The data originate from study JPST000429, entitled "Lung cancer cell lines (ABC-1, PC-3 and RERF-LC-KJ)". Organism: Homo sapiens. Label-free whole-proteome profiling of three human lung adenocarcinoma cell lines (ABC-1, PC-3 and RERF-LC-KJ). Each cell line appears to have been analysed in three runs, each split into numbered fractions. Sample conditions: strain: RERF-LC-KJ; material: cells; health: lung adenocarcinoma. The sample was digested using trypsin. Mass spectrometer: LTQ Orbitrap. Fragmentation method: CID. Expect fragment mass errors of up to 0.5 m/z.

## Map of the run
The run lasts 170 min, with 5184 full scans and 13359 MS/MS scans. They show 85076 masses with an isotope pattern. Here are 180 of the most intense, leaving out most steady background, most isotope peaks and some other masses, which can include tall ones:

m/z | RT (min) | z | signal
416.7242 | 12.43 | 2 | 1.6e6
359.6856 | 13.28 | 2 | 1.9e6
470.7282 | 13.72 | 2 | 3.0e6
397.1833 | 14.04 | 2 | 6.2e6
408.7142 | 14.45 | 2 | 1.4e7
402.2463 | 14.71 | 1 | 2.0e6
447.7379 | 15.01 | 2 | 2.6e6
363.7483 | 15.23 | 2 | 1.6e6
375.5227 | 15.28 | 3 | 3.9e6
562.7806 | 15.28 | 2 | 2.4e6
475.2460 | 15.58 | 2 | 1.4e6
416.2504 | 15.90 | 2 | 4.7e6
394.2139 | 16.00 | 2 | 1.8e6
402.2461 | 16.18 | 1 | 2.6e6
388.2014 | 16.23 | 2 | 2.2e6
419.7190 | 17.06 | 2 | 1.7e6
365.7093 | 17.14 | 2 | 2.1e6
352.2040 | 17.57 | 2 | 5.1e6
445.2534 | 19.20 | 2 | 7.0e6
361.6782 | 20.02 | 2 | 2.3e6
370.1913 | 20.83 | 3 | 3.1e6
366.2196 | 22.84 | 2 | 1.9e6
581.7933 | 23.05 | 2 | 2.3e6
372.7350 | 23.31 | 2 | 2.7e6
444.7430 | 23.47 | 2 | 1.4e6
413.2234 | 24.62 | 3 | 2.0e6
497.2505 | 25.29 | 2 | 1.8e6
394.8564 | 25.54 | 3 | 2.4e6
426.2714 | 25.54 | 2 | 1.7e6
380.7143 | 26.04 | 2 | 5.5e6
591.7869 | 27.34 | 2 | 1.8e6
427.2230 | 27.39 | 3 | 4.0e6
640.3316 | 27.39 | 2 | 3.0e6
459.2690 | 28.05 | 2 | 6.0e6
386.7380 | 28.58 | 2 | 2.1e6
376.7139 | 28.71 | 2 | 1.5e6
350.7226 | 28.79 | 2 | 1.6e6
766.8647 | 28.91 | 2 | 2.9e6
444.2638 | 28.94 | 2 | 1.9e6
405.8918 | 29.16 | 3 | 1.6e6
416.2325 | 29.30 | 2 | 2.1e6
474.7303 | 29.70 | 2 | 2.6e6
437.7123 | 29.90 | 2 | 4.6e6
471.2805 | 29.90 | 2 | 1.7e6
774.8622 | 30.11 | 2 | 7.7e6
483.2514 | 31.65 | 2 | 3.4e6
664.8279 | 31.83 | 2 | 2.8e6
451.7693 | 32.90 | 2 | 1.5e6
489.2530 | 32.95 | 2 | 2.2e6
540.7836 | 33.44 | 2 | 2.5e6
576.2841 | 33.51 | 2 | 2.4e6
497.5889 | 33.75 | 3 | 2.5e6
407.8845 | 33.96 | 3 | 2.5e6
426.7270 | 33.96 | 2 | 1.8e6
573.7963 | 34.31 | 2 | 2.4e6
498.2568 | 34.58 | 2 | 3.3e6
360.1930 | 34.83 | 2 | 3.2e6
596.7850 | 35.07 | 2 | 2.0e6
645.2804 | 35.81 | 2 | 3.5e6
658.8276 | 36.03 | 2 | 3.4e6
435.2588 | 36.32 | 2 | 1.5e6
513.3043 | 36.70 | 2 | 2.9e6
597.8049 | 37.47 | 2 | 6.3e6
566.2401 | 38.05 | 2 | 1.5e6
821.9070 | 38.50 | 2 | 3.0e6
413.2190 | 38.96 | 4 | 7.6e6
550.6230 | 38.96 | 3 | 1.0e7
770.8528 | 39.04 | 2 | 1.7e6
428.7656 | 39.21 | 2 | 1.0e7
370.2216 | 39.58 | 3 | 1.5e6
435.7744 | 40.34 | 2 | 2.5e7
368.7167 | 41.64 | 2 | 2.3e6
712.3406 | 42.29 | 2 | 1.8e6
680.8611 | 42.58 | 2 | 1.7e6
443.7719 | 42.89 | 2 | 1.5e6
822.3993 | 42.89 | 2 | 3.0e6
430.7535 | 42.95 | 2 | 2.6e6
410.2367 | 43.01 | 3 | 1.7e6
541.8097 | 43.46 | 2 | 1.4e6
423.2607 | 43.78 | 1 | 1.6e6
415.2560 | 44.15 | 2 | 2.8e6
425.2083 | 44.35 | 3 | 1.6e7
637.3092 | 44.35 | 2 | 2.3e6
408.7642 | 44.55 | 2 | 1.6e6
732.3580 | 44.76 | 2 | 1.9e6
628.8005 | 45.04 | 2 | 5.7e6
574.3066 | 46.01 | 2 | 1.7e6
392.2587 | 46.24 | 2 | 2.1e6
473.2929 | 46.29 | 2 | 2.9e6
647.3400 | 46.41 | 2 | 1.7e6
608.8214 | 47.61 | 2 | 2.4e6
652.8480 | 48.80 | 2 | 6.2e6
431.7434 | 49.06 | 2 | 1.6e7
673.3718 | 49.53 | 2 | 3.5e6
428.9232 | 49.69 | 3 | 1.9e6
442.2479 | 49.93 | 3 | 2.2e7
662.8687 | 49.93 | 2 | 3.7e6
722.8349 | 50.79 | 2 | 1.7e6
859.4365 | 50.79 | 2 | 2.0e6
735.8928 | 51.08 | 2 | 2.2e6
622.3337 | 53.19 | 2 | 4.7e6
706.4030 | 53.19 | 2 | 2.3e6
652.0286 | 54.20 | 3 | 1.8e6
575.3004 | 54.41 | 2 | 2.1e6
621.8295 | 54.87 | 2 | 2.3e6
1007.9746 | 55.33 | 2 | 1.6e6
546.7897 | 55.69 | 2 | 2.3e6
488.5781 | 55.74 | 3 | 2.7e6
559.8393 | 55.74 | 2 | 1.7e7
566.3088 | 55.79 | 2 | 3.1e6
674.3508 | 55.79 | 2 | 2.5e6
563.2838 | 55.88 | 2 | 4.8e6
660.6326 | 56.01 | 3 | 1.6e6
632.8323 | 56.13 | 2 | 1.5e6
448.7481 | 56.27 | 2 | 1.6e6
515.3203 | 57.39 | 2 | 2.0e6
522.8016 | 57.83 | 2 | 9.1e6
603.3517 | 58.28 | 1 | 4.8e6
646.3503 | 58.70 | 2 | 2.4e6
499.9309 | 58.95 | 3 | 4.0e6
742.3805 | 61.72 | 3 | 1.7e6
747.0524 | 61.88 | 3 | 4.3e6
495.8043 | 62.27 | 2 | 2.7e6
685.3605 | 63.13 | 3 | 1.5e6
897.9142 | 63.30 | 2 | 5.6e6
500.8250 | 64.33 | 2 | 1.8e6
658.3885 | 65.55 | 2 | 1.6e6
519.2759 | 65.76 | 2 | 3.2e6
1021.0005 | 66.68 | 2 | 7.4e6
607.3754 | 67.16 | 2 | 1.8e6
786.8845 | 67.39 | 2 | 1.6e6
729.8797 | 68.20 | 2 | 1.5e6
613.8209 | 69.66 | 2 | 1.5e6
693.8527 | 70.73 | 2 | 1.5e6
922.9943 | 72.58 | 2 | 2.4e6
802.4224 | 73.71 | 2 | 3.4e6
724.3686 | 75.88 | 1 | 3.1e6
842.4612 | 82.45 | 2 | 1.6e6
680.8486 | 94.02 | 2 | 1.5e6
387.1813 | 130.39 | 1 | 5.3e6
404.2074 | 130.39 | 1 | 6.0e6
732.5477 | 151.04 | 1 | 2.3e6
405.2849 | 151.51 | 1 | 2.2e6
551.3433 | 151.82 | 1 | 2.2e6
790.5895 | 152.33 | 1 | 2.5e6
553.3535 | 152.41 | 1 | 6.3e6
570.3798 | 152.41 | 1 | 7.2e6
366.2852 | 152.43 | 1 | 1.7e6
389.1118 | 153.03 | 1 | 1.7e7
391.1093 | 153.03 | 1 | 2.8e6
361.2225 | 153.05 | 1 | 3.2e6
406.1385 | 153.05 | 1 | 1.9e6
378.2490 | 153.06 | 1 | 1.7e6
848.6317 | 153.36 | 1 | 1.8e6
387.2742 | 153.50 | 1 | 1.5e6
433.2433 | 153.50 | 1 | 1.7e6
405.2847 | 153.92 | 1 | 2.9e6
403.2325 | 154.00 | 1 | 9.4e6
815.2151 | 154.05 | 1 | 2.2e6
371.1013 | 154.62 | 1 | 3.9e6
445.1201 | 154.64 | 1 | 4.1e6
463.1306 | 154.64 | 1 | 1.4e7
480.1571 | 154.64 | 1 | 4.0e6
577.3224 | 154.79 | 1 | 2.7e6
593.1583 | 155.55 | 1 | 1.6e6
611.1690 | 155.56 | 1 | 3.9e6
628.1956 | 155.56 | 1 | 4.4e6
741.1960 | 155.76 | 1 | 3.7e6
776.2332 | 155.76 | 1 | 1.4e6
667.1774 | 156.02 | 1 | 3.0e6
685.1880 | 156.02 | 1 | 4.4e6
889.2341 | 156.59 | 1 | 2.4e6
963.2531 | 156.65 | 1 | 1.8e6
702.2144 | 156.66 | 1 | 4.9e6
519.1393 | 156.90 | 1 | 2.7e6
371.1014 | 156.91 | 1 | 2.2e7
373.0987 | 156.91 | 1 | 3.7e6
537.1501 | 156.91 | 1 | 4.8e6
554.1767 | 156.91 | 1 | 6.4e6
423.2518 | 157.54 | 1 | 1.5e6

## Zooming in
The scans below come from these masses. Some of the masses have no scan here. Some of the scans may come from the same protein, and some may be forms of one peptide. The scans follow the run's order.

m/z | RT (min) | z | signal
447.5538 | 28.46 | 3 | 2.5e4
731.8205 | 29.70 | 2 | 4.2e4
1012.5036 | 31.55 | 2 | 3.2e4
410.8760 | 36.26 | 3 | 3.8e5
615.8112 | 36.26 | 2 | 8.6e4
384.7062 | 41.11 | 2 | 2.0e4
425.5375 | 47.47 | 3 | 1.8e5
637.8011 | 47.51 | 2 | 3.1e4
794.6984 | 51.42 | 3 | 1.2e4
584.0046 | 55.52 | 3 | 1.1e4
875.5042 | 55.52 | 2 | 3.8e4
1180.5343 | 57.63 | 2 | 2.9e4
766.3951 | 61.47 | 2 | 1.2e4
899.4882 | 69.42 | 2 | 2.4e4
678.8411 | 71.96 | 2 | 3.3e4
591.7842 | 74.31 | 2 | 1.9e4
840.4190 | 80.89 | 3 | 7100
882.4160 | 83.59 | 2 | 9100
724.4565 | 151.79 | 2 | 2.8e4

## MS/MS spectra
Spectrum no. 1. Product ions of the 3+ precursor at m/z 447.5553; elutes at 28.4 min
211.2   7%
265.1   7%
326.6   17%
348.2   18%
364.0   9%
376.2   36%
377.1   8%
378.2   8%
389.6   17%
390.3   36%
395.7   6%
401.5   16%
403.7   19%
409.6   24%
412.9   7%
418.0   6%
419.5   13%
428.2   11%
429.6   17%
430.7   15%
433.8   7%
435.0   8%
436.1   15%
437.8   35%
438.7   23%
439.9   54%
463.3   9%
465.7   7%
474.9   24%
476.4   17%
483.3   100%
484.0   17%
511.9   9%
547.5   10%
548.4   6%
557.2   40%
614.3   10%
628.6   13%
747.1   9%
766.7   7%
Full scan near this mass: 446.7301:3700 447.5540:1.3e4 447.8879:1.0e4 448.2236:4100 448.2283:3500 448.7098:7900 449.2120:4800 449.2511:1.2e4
Candidate: MDKVC[+71.0371]AVFGGSR 0.65
Source protein: 3-oxoacyl-[acyl-carrier-protein] reductase (CBR4, Q8N4T8), if the peptide is right
Matched peaks:
211.2   7% [?]
265.1   7% [?]
326.6   17% [?]
348.2   18% [?]
364.0   9% [?]
376.2   36% [y4]
377.1   8% [y4 13C]
378.2   8% [?]
389.6   17% [?]
390.3   36% [?]
395.7   6% [?]
401.5   16% [?]
403.7   19% [?]
409.6   24% [b7^2+]
412.9   7% [?]
418.0   6% [?]
419.5   13% [?]
428.2   11% [?]
429.6   17% [?]
430.7   15% [?]
433.8   7% [?]
435.0   8% [?]
436.1   15% [?]
437.8   35% [?]
438.7   23% [?]
439.9   54% [?]
463.3   9% [?]
465.7   7% [?]
474.9   24% [?]
476.4   17% [?]
483.3   100% [b8^2+]
484.0   17% [y9^2+]
511.9   9% [b9^2+]
547.5   10% [?]
548.4   6% [?]
557.2   40% [?]
614.3   10% [?]
628.6   13% [?]
747.1   9% [?]
766.7   7% [?]

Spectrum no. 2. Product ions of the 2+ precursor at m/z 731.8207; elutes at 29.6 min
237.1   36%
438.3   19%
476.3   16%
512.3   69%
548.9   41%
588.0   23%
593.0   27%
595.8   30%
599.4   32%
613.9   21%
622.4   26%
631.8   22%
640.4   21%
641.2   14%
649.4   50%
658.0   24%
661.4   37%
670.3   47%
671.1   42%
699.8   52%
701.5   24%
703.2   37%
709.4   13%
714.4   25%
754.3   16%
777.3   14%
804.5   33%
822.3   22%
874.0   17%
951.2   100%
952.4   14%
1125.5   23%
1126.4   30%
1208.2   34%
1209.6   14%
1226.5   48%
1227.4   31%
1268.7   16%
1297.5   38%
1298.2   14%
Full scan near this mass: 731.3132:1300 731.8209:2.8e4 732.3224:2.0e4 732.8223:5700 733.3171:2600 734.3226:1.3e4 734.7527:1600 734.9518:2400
Candidate: ALHQGDSLEC[+71.0371]TAM[+15.9949] 0.90
Source protein: Coatomer subunit epsilon (COPE, O14579)
Matched peaks:
237.1   36% [y2]
438.3   19% [?]
476.3   16% [b9^2+]
512.3   69% [y4]
548.9   41% [?]
588.0   23% [?]
593.0   27% [?]
595.8   30% [?]
599.4   32% [?]
613.9   21% [b11^2+]
622.4   26% [b6]
631.8   22% [?]
640.4   21% [?]
641.2   14% [?]
649.4   50% [b12^2+]
658.0   24% [?]
661.4   37% [?]
670.3   47% [?]
671.1   42% [?]
699.8   52% [?]
701.5   24% [?]
703.2   37% [?]
709.4   13% [b7]
714.4   25% [?]
754.3   16% [y6]
777.3   14% [?]
804.5   33% [b8-18]
822.3   22% [b8]
874.0   17% [?]
951.2   100% [b9]
952.4   14% [?]
1125.5   23% [b10]
1126.4   30% [?]
1208.2   34% [?]
1209.6   14% [b11-17]
1226.5   48% [b11]
1227.4   31% [b11 13C]
1268.7   16% [?]
1297.5   38% [b12]
1298.2   14% [?]

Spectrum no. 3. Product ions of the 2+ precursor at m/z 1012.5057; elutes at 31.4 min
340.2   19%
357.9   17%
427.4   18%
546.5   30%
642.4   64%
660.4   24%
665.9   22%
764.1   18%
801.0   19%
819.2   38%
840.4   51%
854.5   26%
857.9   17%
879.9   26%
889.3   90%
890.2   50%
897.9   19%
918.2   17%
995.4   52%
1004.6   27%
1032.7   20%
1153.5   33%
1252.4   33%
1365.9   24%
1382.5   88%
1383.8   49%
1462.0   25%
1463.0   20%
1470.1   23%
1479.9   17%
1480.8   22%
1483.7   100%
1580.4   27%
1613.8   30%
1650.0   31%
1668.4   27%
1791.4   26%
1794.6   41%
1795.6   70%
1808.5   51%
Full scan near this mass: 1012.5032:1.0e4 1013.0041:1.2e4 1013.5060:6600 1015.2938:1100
Candidate: SKPVETPPEQNGTLTSQPN 0.70
Source protein: Synaptosomal-associated protein 29 (SNAP29, O95721), if the peptide is right
Matched peaks:
340.2   19% [y3-18]
357.9   17% [y3]
427.4   18% [?]
546.5   30% [y5]
642.4   64% [b6]
660.4   24% [?]
665.9   22% [?]
764.1   18% [?]
801.0   19% [?]
819.2   38% [?]
840.4   51% [?]
854.5   26% [?]
857.9   17% [?]
879.9   26% [?]
889.3   90% [?]
890.2   50% [?]
897.9   19% [b17^2+]
918.2   17% [?]
995.4   52% [?]
1004.6   27% [?]
1032.7   20% [?]
1153.5   33% [?]
1252.4   33% [?]
1365.9   24% [b13]
1382.5   88% [y13]
1383.8   49% [?]
1462.0   25% [?]
1463.0   20% [?]
1470.1   23% [?]
1479.9   17% [?]
1480.8   22% [?]
1483.7   100% [y14]
1580.4   27% [?]
1613.8   30% [?]
1650.0   31% [?]
1668.4   27% [?]
1791.4   26% [?]
1794.6   41% [b17]
1795.6   70% [?]
1808.5   51% [?]

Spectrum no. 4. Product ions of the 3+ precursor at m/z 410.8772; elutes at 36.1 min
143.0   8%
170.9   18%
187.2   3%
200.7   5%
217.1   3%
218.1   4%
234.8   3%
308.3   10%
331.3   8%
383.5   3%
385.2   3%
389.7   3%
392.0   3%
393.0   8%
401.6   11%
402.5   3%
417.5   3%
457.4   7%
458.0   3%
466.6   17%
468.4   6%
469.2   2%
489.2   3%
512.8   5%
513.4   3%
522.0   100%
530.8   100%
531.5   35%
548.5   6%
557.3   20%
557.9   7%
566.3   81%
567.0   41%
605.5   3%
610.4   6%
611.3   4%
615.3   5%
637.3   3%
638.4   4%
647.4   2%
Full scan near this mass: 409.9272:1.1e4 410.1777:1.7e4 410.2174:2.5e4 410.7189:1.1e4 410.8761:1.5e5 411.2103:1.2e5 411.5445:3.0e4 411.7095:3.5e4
Candidate: VAEFHTELER 0.99
Source protein: 26S proteasome non-ATPase regulatory subunit 8 (PSMD8, P48556)
Matched peaks:
143.0   8% [a2]
170.9   18% [b2]
187.2   3% [?]
200.7   5% [?]
217.1   3% [?]
218.1   4% [?]
234.8   3% [?]
308.3   10% [?]
331.3   8% [?]
383.5   3% [?]
385.2   3% [?]
389.7   3% [?]
392.0   3% [?]
393.0   8% [y6^2+]
401.6   11% [?]
402.5   3% [?]
417.5   3% [?]
457.4   7% [?]
458.0   3% [?]
466.6   17% [y7^2+]
468.4   6% [?]
469.2   2% [?]
489.2   3% [?]
512.8   5% [?]
513.4   3% [?]
522.0   100% [y8-18^2+]
530.8   100% [y8^2+]
531.5   35% [?]
548.5   6% [?]
557.3   20% [y9-18^2+]
557.9   7% [?]
566.3   81% [y9^2+]
567.0   41% [?]
605.5   3% [?]
610.4   6% [?]
611.3   4% [?]
615.3   5% [?]
637.3   3% [?]
638.4   4% [?]
647.4   2% [y5]

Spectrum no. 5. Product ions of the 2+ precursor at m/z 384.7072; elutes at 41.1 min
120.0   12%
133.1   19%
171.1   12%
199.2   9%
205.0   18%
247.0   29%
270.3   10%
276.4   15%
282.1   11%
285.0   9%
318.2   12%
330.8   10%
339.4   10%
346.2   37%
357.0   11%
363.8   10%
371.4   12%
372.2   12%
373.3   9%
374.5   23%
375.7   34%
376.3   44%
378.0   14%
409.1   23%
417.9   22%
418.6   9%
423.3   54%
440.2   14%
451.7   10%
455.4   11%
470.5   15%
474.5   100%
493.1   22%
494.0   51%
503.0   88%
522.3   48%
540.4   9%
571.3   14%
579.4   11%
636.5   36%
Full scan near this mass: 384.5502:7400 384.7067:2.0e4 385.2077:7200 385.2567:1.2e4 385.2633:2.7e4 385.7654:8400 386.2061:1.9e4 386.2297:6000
Candidate: KFFVGGN 0.95
Source protein: Triosephosphate isomerase (TPI1, P60174)
Matched peaks:
120.0   12% [F immonium]
133.1   19% [y1]
171.1   12% [?]
199.2   9% [?]
205.0   18% [?]
247.0   29% [y3]
270.3   10% [?]
276.4   15% [b2]
282.1   11% [?]
285.0   9% [?]
318.2   12% [?]
330.8   10% [?]
339.4   10% [?]
346.2   37% [y4]
357.0   11% [?]
363.8   10% [?]
371.4   12% [?]
372.2   12% [?]
373.3   9% [?]
374.5   23% [?]
375.7   34% [prec-18^2+]
376.3   44% [?]
378.0   14% [?]
409.1   23% [?]
417.9   22% [?]
418.6   9% [?]
423.3   54% [b3]
440.2   14% [?]
451.7   10% [?]
455.4   11% [?]
470.5   15% [?]
474.5   100% [?]
493.1   22% [y5]
494.0   51% [?]
503.0   88% [?]
522.3   48% [b4]
540.4   9% [?]
571.3   14% [?]
579.4   11% [b5]
636.5   36% [b6]

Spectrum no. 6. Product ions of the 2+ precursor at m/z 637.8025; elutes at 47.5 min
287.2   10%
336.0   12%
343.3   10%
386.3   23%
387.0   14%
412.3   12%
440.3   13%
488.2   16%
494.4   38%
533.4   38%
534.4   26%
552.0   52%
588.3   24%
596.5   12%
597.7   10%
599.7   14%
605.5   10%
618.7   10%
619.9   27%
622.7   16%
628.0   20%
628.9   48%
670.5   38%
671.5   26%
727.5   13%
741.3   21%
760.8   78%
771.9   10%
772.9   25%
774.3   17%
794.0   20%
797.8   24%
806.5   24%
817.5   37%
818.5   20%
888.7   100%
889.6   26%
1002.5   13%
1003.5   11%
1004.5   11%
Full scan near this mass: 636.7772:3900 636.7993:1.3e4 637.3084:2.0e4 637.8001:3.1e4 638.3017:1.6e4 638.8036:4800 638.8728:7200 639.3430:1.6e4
Candidate: GN[Deamidated]DVAFHFNPR 0.95
Source protein: Galectin-3 (LGALS3, P17931)
Matched peaks:
287.2   10% [?]
336.0   12% [y5^2+]
343.3   10% [?]
386.3   23% [y3]
387.0   14% [?]
412.3   12% [?]
440.3   13% [b5-18]
488.2   16% [?]
494.4   38% [y8^2+]
533.4   38% [y4]
534.4   26% [?]
552.0   52% [y9^2+]
588.3   24% [b6-17]
596.5   12% [?]
597.7   10% [?]
599.7   14% [?]
605.5   10% [b6]
618.7   10% [?]
619.9   27% [?]
622.7   16% [?]
628.0   20% [?]
628.9   48% [prec-18^2+]
670.5   38% [y5]
671.5   26% [?]
727.5   13% [?]
741.3   21% [?]
760.8   78% [?]
771.9   10% [?]
772.9   25% [?]
774.3   17% [?]
794.0   20% [?]
797.8   24% [?]
806.5   24% [?]
817.5   37% [y6]
818.5   20% [y6 13C]
888.7   100% [y7]
889.6   26% [?]
1002.5   13% [?]
1003.5   11% [?]
1004.5   11% [?]

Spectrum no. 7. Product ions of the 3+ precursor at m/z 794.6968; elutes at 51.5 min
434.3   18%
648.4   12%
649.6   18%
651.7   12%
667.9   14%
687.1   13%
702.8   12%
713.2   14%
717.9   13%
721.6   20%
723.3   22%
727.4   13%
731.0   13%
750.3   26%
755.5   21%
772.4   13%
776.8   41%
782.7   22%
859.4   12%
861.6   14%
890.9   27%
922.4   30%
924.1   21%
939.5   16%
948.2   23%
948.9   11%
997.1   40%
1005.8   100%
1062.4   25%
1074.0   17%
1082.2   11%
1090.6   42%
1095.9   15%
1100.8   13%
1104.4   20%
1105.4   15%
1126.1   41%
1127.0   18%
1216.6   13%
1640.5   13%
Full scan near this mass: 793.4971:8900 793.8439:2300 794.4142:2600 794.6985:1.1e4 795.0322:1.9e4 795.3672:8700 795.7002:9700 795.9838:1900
Candidate: MGANS[Phospho]LERMGPAM[Oxidation]GPALGAGIER 0.15; M[Oxidation]GANS[Phospho]LERMGPAMGPALGAGIER 0.05; MGANS[Phospho]LERM[Oxidation]GPAMGPALGAGIER 0.05
The site of the modification is ambiguous.
Source protein: Heterogeneous nuclear ribonucleoprotein M (HNRNPM, P52272), if the peptide is right
Matched peaks (first sequence):
434.3   18% [?]
648.4   12% [b12^2+]
649.6   18% [?]
651.7   12% [?]
667.9   14% [?]
687.1   13% [?]
702.8   12% [?]
713.2   14% [?]
717.9   13% [?]
721.6   20% [?]
723.3   22% [?]
727.4   13% [?]
731.0   13% [?]
750.3   26% [b14^2+ or b15-98^2+]
755.5   21% [?]
772.4   13% [?]
776.8   41% [?]
782.7   22% [?]
859.4   12% [?]
861.6   14% [?]
890.9   27% [b17^2+]
922.4   30% [b8-17]
924.1   21% [?]
939.5   16% [b8]
948.2   23% [?]
948.9   11% [?]
997.1   40% [?]
1005.8   100% [?]
1062.4   25% [y20^2+]
1074.0   17% [?]
1082.2   11% [?]
1090.6   42% [?]
1095.9   15% [?]
1100.8   13% [?]
1104.4   20% [b22^2+]
1105.4   15% [?]
1126.1   41% [y22^2+]
1127.0   18% [?]
1216.6   13% [?]
1640.5   13% [?]

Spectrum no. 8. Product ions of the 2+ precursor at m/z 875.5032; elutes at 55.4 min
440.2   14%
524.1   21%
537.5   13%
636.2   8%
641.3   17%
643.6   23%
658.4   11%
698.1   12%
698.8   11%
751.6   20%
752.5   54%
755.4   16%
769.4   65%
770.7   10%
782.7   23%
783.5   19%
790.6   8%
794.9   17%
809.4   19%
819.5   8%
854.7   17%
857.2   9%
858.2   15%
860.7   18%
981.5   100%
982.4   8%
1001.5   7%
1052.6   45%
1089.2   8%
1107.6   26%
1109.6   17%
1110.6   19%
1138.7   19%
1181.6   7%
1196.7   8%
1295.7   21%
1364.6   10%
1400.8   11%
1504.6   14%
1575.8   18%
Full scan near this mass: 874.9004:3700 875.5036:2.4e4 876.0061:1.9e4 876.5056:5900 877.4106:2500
Candidate: ANVAVVSGAPLQGQLVAR 0.90
Matched peaks:
440.2   14% [y4-18]
524.1   21% [?]
537.5   13% [?]
636.2   8% [?]
641.3   17% [b7]
643.6   23% [?]
658.4   11% [?]
698.1   12% [y14^2+]
698.8   11% [?]
751.6   20% [?]
752.5   54% [?]
755.4   16% [?]
769.4   65% [b9]
770.7   10% [?]
782.7   23% [?]
783.5   19% [?]
790.6   8% [?]
794.9   17% [?]
809.4   19% [?]
819.5   8% [?]
854.7   17% [?]
857.2   9% [?]
858.2   15% [?]
860.7   18% [?]
981.5   100% [y9]
982.4   8% [y9 13C]
1001.5   7% [?]
1052.6   45% [y10]
1089.2   8% [?]
1107.6   26% [b12]
1109.6   17% [y11]
1110.6   19% [?]
1138.7   19% [?]
1181.6   7% [?]
1196.7   8% [y12]
1295.7   21% [y13]
1364.6   10% [?]
1400.8   11% [?]
1504.6   14% [?]
1575.8   18% [b17]

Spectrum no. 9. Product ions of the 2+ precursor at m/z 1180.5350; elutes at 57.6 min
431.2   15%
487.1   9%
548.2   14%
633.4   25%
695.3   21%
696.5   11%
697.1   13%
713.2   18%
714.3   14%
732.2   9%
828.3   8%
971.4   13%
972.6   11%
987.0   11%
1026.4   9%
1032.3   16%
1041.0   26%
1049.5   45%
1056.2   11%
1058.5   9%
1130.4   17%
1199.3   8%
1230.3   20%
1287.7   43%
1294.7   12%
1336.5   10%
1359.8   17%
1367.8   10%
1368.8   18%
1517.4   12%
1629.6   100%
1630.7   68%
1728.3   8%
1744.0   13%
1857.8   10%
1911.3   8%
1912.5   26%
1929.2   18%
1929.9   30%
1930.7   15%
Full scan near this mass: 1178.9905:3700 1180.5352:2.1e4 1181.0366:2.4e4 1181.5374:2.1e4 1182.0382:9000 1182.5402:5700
Candidate: EN[Deamidated]GSDNLPSSAGSGDKPLSDPAPF 0.70; ENGSDN[Deamidated]LPSSAGSGDKPLSDPAPF 0.20
The site of the modification is ambiguous.
Source protein: Tumor protein D54 (TPD52L2, O43399)
Matched peaks (first sequence):
431.2   15% [y4]
487.1   9% [b5-17]
548.2   14% [?]
633.4   25% [y6]
695.3   21% [?]
696.5   11% [?]
697.1   13% [?]
713.2   18% [b7-18]
714.3   14% [?]
732.2   9% [?]
828.3   8% [b8]
971.4   13% [y9]
972.6   11% [?]
987.0   11% [?]
1026.4   9% [?]
1032.3   16% [?]
1041.0   26% [?]
1049.5   45% [b22^2+ or y22-18^2+]
1056.2   11% [b11-17]
1058.5   9% [y22^2+]
1130.4   17% [b12]
1199.3   8% [b13-18]
1230.3   20% [y12]
1287.7   43% [y13]
1294.7   12% [?]
1336.5   10% [?]
1359.8   17% [?]
1367.8   10% [?]
1368.8   18% [?]
1517.4   12% [b16]
1629.6   100% [y17]
1630.7   68% [y17 13C]
1728.3   8% [?]
1744.0   13% [?]
1857.8   10% [?]
1911.3   8% [?]
1912.5   26% [?]
1929.2   18% [?]
1929.9   30% [b20]
1930.7   15% [?]

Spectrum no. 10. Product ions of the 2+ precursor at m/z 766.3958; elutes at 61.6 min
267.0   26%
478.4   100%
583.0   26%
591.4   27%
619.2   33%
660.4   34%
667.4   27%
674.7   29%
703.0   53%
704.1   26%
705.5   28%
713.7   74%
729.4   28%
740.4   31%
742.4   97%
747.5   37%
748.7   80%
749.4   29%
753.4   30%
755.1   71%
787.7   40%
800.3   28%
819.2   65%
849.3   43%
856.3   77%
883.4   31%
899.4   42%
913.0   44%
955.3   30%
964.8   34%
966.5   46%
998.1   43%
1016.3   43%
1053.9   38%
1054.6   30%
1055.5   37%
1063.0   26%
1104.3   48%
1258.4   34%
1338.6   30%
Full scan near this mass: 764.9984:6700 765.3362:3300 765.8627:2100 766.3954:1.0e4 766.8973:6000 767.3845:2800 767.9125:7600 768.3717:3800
Candidate: GQIEGEVDLIGM[Oxidation]VR 0.90
Source protein: Surfeit locus protein 1 (SURF1, Q15526)
Matched peaks:
267.0   26% [?]
478.4   100% [?]
583.0   26% [?]
591.4   27% [y5]
619.2   33% [?]
660.4   34% [?]
667.4   27% [?]
674.7   29% [?]
703.0   53% [?]
704.1   26% [?]
705.5   28% [?]
713.7   74% [?]
729.4   28% [?]
740.4   31% [?]
742.4   97% [?]
747.5   37% [?]
748.7   80% [?]
749.4   29% [?]
753.4   30% [?]
755.1   71% [?]
787.7   40% [?]
800.3   28% [a8]
819.2   65% [y7]
849.3   43% [?]
856.3   77% [?]
883.4   31% [?]
899.4   42% [?]
913.0   44% [?]
955.3   30% [?]
964.8   34% [?]
966.5   46% [?]
998.1   43% [?]
1016.3   43% [?]
1053.9   38% [?]
1054.6   30% [?]
1055.5   37% [?]
1063.0   26% [?]
1104.3   48% [y10]
1258.4   34% [b12]
1338.6   30% [?]

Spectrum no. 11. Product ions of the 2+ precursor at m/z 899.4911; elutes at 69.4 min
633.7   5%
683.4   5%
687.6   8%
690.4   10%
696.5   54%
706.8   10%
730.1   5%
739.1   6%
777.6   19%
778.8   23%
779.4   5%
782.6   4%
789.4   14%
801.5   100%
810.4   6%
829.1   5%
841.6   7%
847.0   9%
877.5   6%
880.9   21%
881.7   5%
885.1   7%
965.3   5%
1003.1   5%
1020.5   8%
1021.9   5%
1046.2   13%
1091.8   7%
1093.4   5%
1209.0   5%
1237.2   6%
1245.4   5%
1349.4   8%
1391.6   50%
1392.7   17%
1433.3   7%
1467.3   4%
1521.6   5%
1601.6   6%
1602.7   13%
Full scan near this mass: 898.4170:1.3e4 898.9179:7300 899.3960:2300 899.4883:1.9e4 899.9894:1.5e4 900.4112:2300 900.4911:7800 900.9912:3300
Candidate: FQSLTIFLRDESVNK picked at isotope +1 0.35; PVPLPSGEEGEYVLALK 0.15
The evidence is split between these peptides.
Source protein: Minichromosome maintenance domain-containing protein 2 (MCMDC2, Q4G0Z9), if the peptide is right
Matched peaks (first sequence):
633.7   5% [?]
683.4   5% [?]
687.6   8% [?]
690.4   10% [b6]
696.5   54% [?]
706.8   10% [?]
730.1   5% [?]
739.1   6% [?]
777.6   19% [?]
778.8   23% [?]
779.4   5% [?]
782.6   4% [?]
789.4   14% [?]
801.5   100% [?]
810.4   6% [?]
829.1   5% [?]
841.6   7% [?]
847.0   9% [?]
877.5   6% [?]
880.9   21% [?]
881.7   5% [?]
885.1   7% [?]
965.3   5% [?]
1003.1   5% [?]
1020.5   8% [?]
1021.9   5% [?]
1046.2   13% [?]
1091.8   7% [?]
1093.4   5% [?]
1209.0   5% [?]
1237.2   6% [?]
1245.4   5% [?]
1349.4   8% [?]
1391.6   50% [?]
1392.7   17% [?]
1433.3   7% [?]
1467.3   4% [?]
1521.6   5% [?]
1601.6   6% [?]
1602.7   13% [?]

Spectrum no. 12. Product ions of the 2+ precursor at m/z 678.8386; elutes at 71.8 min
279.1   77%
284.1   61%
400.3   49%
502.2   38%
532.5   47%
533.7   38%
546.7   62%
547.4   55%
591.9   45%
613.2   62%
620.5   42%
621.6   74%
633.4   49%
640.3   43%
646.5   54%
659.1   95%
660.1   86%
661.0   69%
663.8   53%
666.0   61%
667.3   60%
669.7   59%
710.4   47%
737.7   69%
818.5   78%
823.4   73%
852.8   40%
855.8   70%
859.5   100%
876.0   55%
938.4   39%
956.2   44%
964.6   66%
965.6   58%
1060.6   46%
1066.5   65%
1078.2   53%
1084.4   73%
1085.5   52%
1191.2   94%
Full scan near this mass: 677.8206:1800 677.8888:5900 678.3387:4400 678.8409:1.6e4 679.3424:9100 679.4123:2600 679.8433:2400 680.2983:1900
Candidate: SVDVTNTTFLLM[Oxidation] 0.98
Source protein: Coatomer subunit epsilon (COPE, O14579)
Matched peaks:
279.1   77% [y2]
284.1   61% [b3-18]
400.3   49% [?]
502.2   38% [b5]
532.5   47% [?]
533.7   38% [?]
546.7   62% [?]
547.4   55% [?]
591.9   45% [?]
613.2   62% [?]
620.5   42% [?]
621.6   74% [?]
633.4   49% [?]
640.3   43% [y5]
646.5   54% [?]
659.1   95% [?]
660.1   86% [?]
661.0   69% [?]
663.8   53% [?]
666.0   61% [?]
667.3   60% [?]
669.7   59% [prec-18^2+]
710.4   47% [?]
737.7   69% [?]
818.5   78% [b8]
823.4   73% [?]
852.8   40% [?]
855.8   70% [?]
859.5   100% [?]
876.0   55% [?]
938.4   39% [?]
956.2   44% [?]
964.6   66% [?]
965.6   58% [?]
1060.6   46% [?]
1066.5   65% [?]
1078.2   53% [?]
1084.4   73% [?]
1085.5   52% [?]
1191.2   94% [?]

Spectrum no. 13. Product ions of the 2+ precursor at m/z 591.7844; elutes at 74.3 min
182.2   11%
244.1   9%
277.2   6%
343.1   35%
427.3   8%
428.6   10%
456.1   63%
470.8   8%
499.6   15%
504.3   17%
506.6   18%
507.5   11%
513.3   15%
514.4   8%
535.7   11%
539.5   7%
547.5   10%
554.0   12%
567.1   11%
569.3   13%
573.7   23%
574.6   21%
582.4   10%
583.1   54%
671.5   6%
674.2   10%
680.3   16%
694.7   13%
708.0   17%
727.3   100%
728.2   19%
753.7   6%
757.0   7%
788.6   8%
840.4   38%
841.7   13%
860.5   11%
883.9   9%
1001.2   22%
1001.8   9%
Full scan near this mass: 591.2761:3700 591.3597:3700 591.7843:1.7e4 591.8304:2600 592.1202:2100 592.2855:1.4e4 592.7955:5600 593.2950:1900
Candidate: GWVLGPNNYY 0.99
Source protein: 26S proteasome non-ATPase regulatory subunit 8 (PSMD8, P48556)
Matched peaks:
182.2   11% [y1]
244.1   9% [b2]
277.2   6% [?]
343.1   35% [b3]
427.3   8% [?]
428.6   10% [?]
456.1   63% [b4]
470.8   8% [?]
499.6   15% [?]
504.3   17% [?]
506.6   18% [?]
507.5   11% [?]
513.3   15% [b5]
514.4   8% [?]
535.7   11% [?]
539.5   7% [?]
547.5   10% [?]
554.0   12% [?]
567.1   11% [?]
569.3   13% [?]
573.7   23% [?]
574.6   21% [?]
582.4   10% [?]
583.1   54% [prec-18^2+]
671.5   6% [?]
674.2   10% [?]
680.3   16% [?]
694.7   13% [?]
708.0   17% [?]
727.3   100% [y6]
728.2   19% [y6 13C]
753.7   6% [?]
757.0   7% [?]
788.6   8% [?]
840.4   38% [y7]
841.7   13% [?]
860.5   11% [?]
883.9   9% [?]
1001.2   22% [?]
1001.8   9% [?]

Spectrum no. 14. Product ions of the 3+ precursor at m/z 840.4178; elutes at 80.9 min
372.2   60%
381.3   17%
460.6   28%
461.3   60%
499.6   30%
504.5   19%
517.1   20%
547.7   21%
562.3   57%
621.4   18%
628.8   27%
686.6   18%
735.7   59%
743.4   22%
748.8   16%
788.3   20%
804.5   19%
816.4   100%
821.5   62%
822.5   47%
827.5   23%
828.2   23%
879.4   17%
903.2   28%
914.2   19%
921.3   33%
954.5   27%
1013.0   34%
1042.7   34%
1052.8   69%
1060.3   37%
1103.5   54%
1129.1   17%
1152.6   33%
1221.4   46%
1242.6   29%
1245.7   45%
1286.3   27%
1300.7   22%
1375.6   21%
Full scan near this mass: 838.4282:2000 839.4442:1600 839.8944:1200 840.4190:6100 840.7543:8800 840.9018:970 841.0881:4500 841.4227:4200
Candidate: [+42.0106]-AISSSSC[+71.0371]ELPLVAVC[+71.0371]QVTSTPDK 0.90
Source protein: Deaminated glutathione amidase (NIT1, Q86X76)
Matched peaks:
372.2   60% [?]
381.3   17% [?]
460.6   28% [?]
461.3   60% [?]
499.6   30% [?]
504.5   19% [?]
517.1   20% [?]
547.7   21% [?]
562.3   57% [?]
621.4   18% [?]
628.8   27% [?]
686.6   18% [b13^2+]
735.7   59% [b14^2+]
743.4   22% [?]
748.8   16% [?]
788.3   20% [?]
804.5   19% [?]
816.4   100% [?]
821.5   62% [y15^2+]
822.5   47% [?]
827.5   23% [?]
828.2   23% [?]
879.4   17% [?]
903.2   28% [?]
914.2   19% [?]
921.3   33% [?]
954.5   27% [?]
1013.0   34% [?]
1042.7   34% [?]
1052.8   69% [?]
1060.3   37% [y19^2+]
1103.5   54% [y20^2+]
1129.1   17% [?]
1152.6   33% [?]
1221.4   46% [?]
1242.6   29% [?]
1245.7   45% [?]
1286.3   27% [?]
1300.7   22% [b12]
1375.6   21% [?]

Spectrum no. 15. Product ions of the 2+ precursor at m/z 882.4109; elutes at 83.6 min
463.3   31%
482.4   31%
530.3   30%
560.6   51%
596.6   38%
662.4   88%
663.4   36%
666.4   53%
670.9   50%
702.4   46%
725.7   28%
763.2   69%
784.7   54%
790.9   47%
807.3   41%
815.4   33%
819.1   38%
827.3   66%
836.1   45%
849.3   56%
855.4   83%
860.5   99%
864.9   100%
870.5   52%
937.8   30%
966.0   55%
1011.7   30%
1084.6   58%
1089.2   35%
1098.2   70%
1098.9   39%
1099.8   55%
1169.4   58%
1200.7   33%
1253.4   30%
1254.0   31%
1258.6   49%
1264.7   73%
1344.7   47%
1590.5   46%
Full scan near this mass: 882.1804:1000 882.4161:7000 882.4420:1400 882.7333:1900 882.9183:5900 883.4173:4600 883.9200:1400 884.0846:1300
Candidate: FIGNYASTFTWWDR 0.70
Source protein: Methylsterol monooxygenase 1 (MSMO1, Q15800), if the peptide is right
Matched peaks:
463.3   31% [?]
482.4   31% [?]
530.3   30% [?]
560.6   51% [?]
596.6   38% [?]
662.4   88% [y4]
663.4   36% [y4 13C]
666.4   53% [b6]
670.9   50% [?]
702.4   46% [?]
725.7   28% [?]
763.2   69% [y5]
784.7   54% [?]
790.9   47% [?]
807.3   41% [?]
815.4   33% [?]
819.1   38% [?]
827.3   66% [?]
836.1   45% [?]
849.3   56% [?]
855.4   83% [?]
860.5   99% [?]
864.9   100% [?]
870.5   52% [?]
937.8   30% [?]
966.0   55% [?]
1011.7   30% [y7]
1084.6   58% [?]
1089.2   35% [?]
1098.2   70% [y8]
1098.9   39% [?]
1099.8   55% [?]
1169.4   58% [y9]
1200.7   33% [?]
1253.4   30% [?]
1254.0   31% [?]
1258.6   49% [?]
1264.7   73% [?]
1344.7   47% [?]
1590.5   46% [?]

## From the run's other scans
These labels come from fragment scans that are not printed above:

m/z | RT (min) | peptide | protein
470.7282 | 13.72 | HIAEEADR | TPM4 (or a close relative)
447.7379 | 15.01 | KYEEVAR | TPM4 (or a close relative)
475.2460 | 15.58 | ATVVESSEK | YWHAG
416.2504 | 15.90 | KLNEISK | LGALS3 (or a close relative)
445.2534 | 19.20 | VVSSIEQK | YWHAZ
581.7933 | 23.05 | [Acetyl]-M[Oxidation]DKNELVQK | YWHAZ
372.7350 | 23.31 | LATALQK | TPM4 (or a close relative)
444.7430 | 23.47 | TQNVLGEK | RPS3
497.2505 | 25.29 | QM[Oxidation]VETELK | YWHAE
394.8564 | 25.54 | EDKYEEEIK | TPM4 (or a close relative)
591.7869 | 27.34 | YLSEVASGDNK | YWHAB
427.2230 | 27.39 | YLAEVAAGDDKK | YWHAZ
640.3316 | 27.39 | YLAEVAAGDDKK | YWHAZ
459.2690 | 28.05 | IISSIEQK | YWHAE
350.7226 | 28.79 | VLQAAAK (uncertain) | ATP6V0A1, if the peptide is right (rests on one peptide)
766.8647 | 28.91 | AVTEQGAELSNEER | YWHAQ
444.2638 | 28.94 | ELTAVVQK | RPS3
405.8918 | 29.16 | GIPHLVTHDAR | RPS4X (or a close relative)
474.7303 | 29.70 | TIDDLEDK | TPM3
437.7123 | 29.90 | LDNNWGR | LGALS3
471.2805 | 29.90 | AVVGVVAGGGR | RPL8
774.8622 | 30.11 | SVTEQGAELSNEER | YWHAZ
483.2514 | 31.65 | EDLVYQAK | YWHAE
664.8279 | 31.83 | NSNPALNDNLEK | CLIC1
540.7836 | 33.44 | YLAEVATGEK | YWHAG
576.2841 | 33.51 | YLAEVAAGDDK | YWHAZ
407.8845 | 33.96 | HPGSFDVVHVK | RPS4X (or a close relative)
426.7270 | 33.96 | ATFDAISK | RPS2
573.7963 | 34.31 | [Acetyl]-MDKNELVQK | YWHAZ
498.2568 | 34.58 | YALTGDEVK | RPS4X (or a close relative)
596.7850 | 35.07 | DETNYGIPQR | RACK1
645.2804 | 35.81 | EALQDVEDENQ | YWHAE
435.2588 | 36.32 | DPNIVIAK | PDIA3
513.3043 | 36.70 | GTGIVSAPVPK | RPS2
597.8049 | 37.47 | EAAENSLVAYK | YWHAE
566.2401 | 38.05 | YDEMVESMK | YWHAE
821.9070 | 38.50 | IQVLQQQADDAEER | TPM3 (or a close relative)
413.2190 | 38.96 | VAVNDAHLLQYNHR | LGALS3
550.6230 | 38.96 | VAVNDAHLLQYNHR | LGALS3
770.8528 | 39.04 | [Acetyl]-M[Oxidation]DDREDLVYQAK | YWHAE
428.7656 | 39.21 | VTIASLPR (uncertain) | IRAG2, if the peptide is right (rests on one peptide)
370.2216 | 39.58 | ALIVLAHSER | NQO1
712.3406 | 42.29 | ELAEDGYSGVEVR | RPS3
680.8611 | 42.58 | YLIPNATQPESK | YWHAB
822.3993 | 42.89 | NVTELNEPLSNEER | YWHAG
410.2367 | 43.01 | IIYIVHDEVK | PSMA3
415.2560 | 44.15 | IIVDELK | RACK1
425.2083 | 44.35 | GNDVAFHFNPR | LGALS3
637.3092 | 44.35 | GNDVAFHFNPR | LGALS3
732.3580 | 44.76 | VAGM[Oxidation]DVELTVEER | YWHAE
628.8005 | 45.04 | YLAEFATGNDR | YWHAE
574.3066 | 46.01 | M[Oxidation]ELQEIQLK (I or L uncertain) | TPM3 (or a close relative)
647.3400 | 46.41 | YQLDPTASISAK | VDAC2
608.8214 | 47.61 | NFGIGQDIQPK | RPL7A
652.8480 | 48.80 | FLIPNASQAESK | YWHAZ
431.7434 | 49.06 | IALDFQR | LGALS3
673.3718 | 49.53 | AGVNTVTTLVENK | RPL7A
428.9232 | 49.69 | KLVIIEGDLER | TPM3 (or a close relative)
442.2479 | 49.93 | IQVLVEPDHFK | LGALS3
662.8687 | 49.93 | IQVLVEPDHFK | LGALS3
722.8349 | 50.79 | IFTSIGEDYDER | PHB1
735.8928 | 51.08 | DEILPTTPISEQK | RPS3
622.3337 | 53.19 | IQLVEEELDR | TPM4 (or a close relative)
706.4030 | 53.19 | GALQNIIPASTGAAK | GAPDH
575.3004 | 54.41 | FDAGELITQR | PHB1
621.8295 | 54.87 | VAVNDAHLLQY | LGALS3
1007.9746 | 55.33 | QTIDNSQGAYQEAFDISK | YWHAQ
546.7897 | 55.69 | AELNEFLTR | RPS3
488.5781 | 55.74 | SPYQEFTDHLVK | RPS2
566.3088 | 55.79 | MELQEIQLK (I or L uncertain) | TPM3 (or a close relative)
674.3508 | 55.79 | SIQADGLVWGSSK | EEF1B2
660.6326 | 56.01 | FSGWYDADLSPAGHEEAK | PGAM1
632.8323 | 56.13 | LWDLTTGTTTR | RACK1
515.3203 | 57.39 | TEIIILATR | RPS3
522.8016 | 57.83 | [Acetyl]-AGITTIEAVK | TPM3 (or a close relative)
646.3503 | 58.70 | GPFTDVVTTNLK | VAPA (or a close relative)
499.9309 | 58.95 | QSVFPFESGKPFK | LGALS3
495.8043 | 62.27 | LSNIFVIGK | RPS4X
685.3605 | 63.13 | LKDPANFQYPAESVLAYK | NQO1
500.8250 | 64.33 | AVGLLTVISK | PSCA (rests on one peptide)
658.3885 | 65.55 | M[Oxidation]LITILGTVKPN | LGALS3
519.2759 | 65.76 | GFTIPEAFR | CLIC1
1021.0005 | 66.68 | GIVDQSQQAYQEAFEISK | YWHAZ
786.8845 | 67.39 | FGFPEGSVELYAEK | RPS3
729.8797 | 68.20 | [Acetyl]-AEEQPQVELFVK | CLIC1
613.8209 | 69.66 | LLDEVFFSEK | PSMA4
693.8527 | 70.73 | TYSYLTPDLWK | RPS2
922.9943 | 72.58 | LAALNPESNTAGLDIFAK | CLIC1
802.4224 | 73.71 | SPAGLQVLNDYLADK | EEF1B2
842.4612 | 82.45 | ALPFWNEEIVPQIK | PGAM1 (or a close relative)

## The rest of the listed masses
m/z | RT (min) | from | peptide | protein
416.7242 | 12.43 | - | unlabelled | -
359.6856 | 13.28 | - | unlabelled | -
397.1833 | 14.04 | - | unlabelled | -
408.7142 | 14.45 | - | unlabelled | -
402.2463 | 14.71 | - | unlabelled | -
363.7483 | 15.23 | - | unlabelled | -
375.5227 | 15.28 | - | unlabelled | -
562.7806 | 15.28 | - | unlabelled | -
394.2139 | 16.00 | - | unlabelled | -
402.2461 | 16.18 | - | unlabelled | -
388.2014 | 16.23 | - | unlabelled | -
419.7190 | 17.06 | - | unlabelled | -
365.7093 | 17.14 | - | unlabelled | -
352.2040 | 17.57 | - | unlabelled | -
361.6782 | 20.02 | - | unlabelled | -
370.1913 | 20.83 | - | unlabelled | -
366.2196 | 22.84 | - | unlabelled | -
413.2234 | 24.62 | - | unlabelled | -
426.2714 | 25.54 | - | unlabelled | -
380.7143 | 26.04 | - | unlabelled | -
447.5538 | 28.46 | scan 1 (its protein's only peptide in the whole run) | MDKVC[+71.0371]AVFGGSR (uncertain) | CBR4, if the peptide is right (rests on one peptide)
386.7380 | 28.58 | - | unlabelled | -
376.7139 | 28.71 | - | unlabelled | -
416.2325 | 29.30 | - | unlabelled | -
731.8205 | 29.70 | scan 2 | ALHQGDSLEC[+71.0371]TAM[+15.9949] | COPE
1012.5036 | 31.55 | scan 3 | SKPVETPPEQNGTLTSQPN (uncertain) | SNAP29, if the peptide is right
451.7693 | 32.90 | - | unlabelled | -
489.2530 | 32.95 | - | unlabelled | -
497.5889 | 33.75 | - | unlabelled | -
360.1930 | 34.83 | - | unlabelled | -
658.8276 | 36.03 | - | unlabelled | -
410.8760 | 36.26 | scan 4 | VAEFHTELER | PSMD8
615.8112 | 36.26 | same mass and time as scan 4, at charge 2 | VAEFHTELER | PSMD8
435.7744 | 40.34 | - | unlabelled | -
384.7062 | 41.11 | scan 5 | KFFVGGN | TPI1
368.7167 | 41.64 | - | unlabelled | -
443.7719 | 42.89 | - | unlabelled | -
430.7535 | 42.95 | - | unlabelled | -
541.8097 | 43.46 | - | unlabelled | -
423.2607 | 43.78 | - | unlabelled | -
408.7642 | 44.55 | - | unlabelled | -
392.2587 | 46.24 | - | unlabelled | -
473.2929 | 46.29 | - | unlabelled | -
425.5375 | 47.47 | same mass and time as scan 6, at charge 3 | GN[Deamidated]DVAFHFNPR | LGALS3
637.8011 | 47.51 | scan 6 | GN[Deamidated]DVAFHFNPR | LGALS3
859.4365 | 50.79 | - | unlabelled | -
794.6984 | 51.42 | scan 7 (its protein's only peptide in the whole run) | MGANS[Phospho]LERMGPAM[Oxidation]GPALGAGIER (only a guess) | HNRNPM, if the peptide is right (rests on one peptide)
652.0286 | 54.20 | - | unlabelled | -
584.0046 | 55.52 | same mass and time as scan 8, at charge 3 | ANVAVVSGAPLQGQLVAR | -
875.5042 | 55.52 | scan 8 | ANVAVVSGAPLQGQLVAR | -
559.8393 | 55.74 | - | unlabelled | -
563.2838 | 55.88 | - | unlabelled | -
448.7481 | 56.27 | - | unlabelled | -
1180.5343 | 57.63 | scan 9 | EN[Deamidated]GSDNLPSSAGSGDKPLSDPAPF (site uncertain) | TPD52L2
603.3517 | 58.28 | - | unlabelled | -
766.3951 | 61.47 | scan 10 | GQIEGEVDLIGM[Oxidation]VR | SURF1
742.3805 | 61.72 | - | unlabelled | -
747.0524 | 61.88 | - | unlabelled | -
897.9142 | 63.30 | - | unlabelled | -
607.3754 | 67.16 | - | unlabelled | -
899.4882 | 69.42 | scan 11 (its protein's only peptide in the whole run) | FQSLTIFLRDESVNK picked at isotope +1 (only a guess) | MCMDC2, if the peptide is right (rests on one peptide)
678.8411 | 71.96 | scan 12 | SVDVTNTTFLLM[Oxidation] | COPE
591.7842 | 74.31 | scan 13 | GWVLGPNNYY | PSMD8
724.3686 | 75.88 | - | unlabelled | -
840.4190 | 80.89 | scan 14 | [+42.0106]-AISSSSC[+71.0371]ELPLVAVC[+71.0371]QVTSTPDK | NIT1
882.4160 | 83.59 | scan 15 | FIGNYASTFTWWDR (uncertain) | MSMO1, if the peptide is right
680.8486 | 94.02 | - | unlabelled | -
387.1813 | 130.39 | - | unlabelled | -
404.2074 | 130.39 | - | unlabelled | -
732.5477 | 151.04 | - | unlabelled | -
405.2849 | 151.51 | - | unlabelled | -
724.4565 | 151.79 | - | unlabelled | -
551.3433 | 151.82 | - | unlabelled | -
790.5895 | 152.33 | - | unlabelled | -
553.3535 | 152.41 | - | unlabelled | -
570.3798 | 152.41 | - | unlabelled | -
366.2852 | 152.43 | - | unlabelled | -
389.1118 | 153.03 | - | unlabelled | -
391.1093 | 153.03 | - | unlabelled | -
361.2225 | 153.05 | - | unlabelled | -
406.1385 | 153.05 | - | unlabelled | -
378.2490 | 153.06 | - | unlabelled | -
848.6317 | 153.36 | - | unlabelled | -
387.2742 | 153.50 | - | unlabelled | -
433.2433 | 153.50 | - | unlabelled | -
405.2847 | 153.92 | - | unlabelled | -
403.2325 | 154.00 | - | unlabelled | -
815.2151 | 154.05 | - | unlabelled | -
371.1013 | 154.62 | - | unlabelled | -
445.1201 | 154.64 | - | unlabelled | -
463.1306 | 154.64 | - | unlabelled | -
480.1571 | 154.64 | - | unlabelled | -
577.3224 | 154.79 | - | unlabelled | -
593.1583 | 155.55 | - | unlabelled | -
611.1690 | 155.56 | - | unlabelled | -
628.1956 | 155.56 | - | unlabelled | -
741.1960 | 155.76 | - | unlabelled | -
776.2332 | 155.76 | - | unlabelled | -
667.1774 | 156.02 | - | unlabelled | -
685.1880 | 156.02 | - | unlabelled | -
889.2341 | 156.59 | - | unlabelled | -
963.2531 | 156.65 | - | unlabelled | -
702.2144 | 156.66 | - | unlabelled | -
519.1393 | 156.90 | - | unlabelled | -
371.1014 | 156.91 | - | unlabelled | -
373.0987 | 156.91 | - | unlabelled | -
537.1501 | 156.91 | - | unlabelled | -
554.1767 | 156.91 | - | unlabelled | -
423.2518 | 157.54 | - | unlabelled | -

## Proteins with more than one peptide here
- Scans 2 and 12: 2 peptides of Coatomer subunit epsilon (COPE, O14579). These scans cover residues 111-122 and 139-151 of its 308 residues.
- Scans 4 and 13: 2 peptides of 26S proteasome non-ATPase regulatory subunit 8 (PSMD8, P48556). These scans cover residues 205-214 and 307-316 of its 350 residues.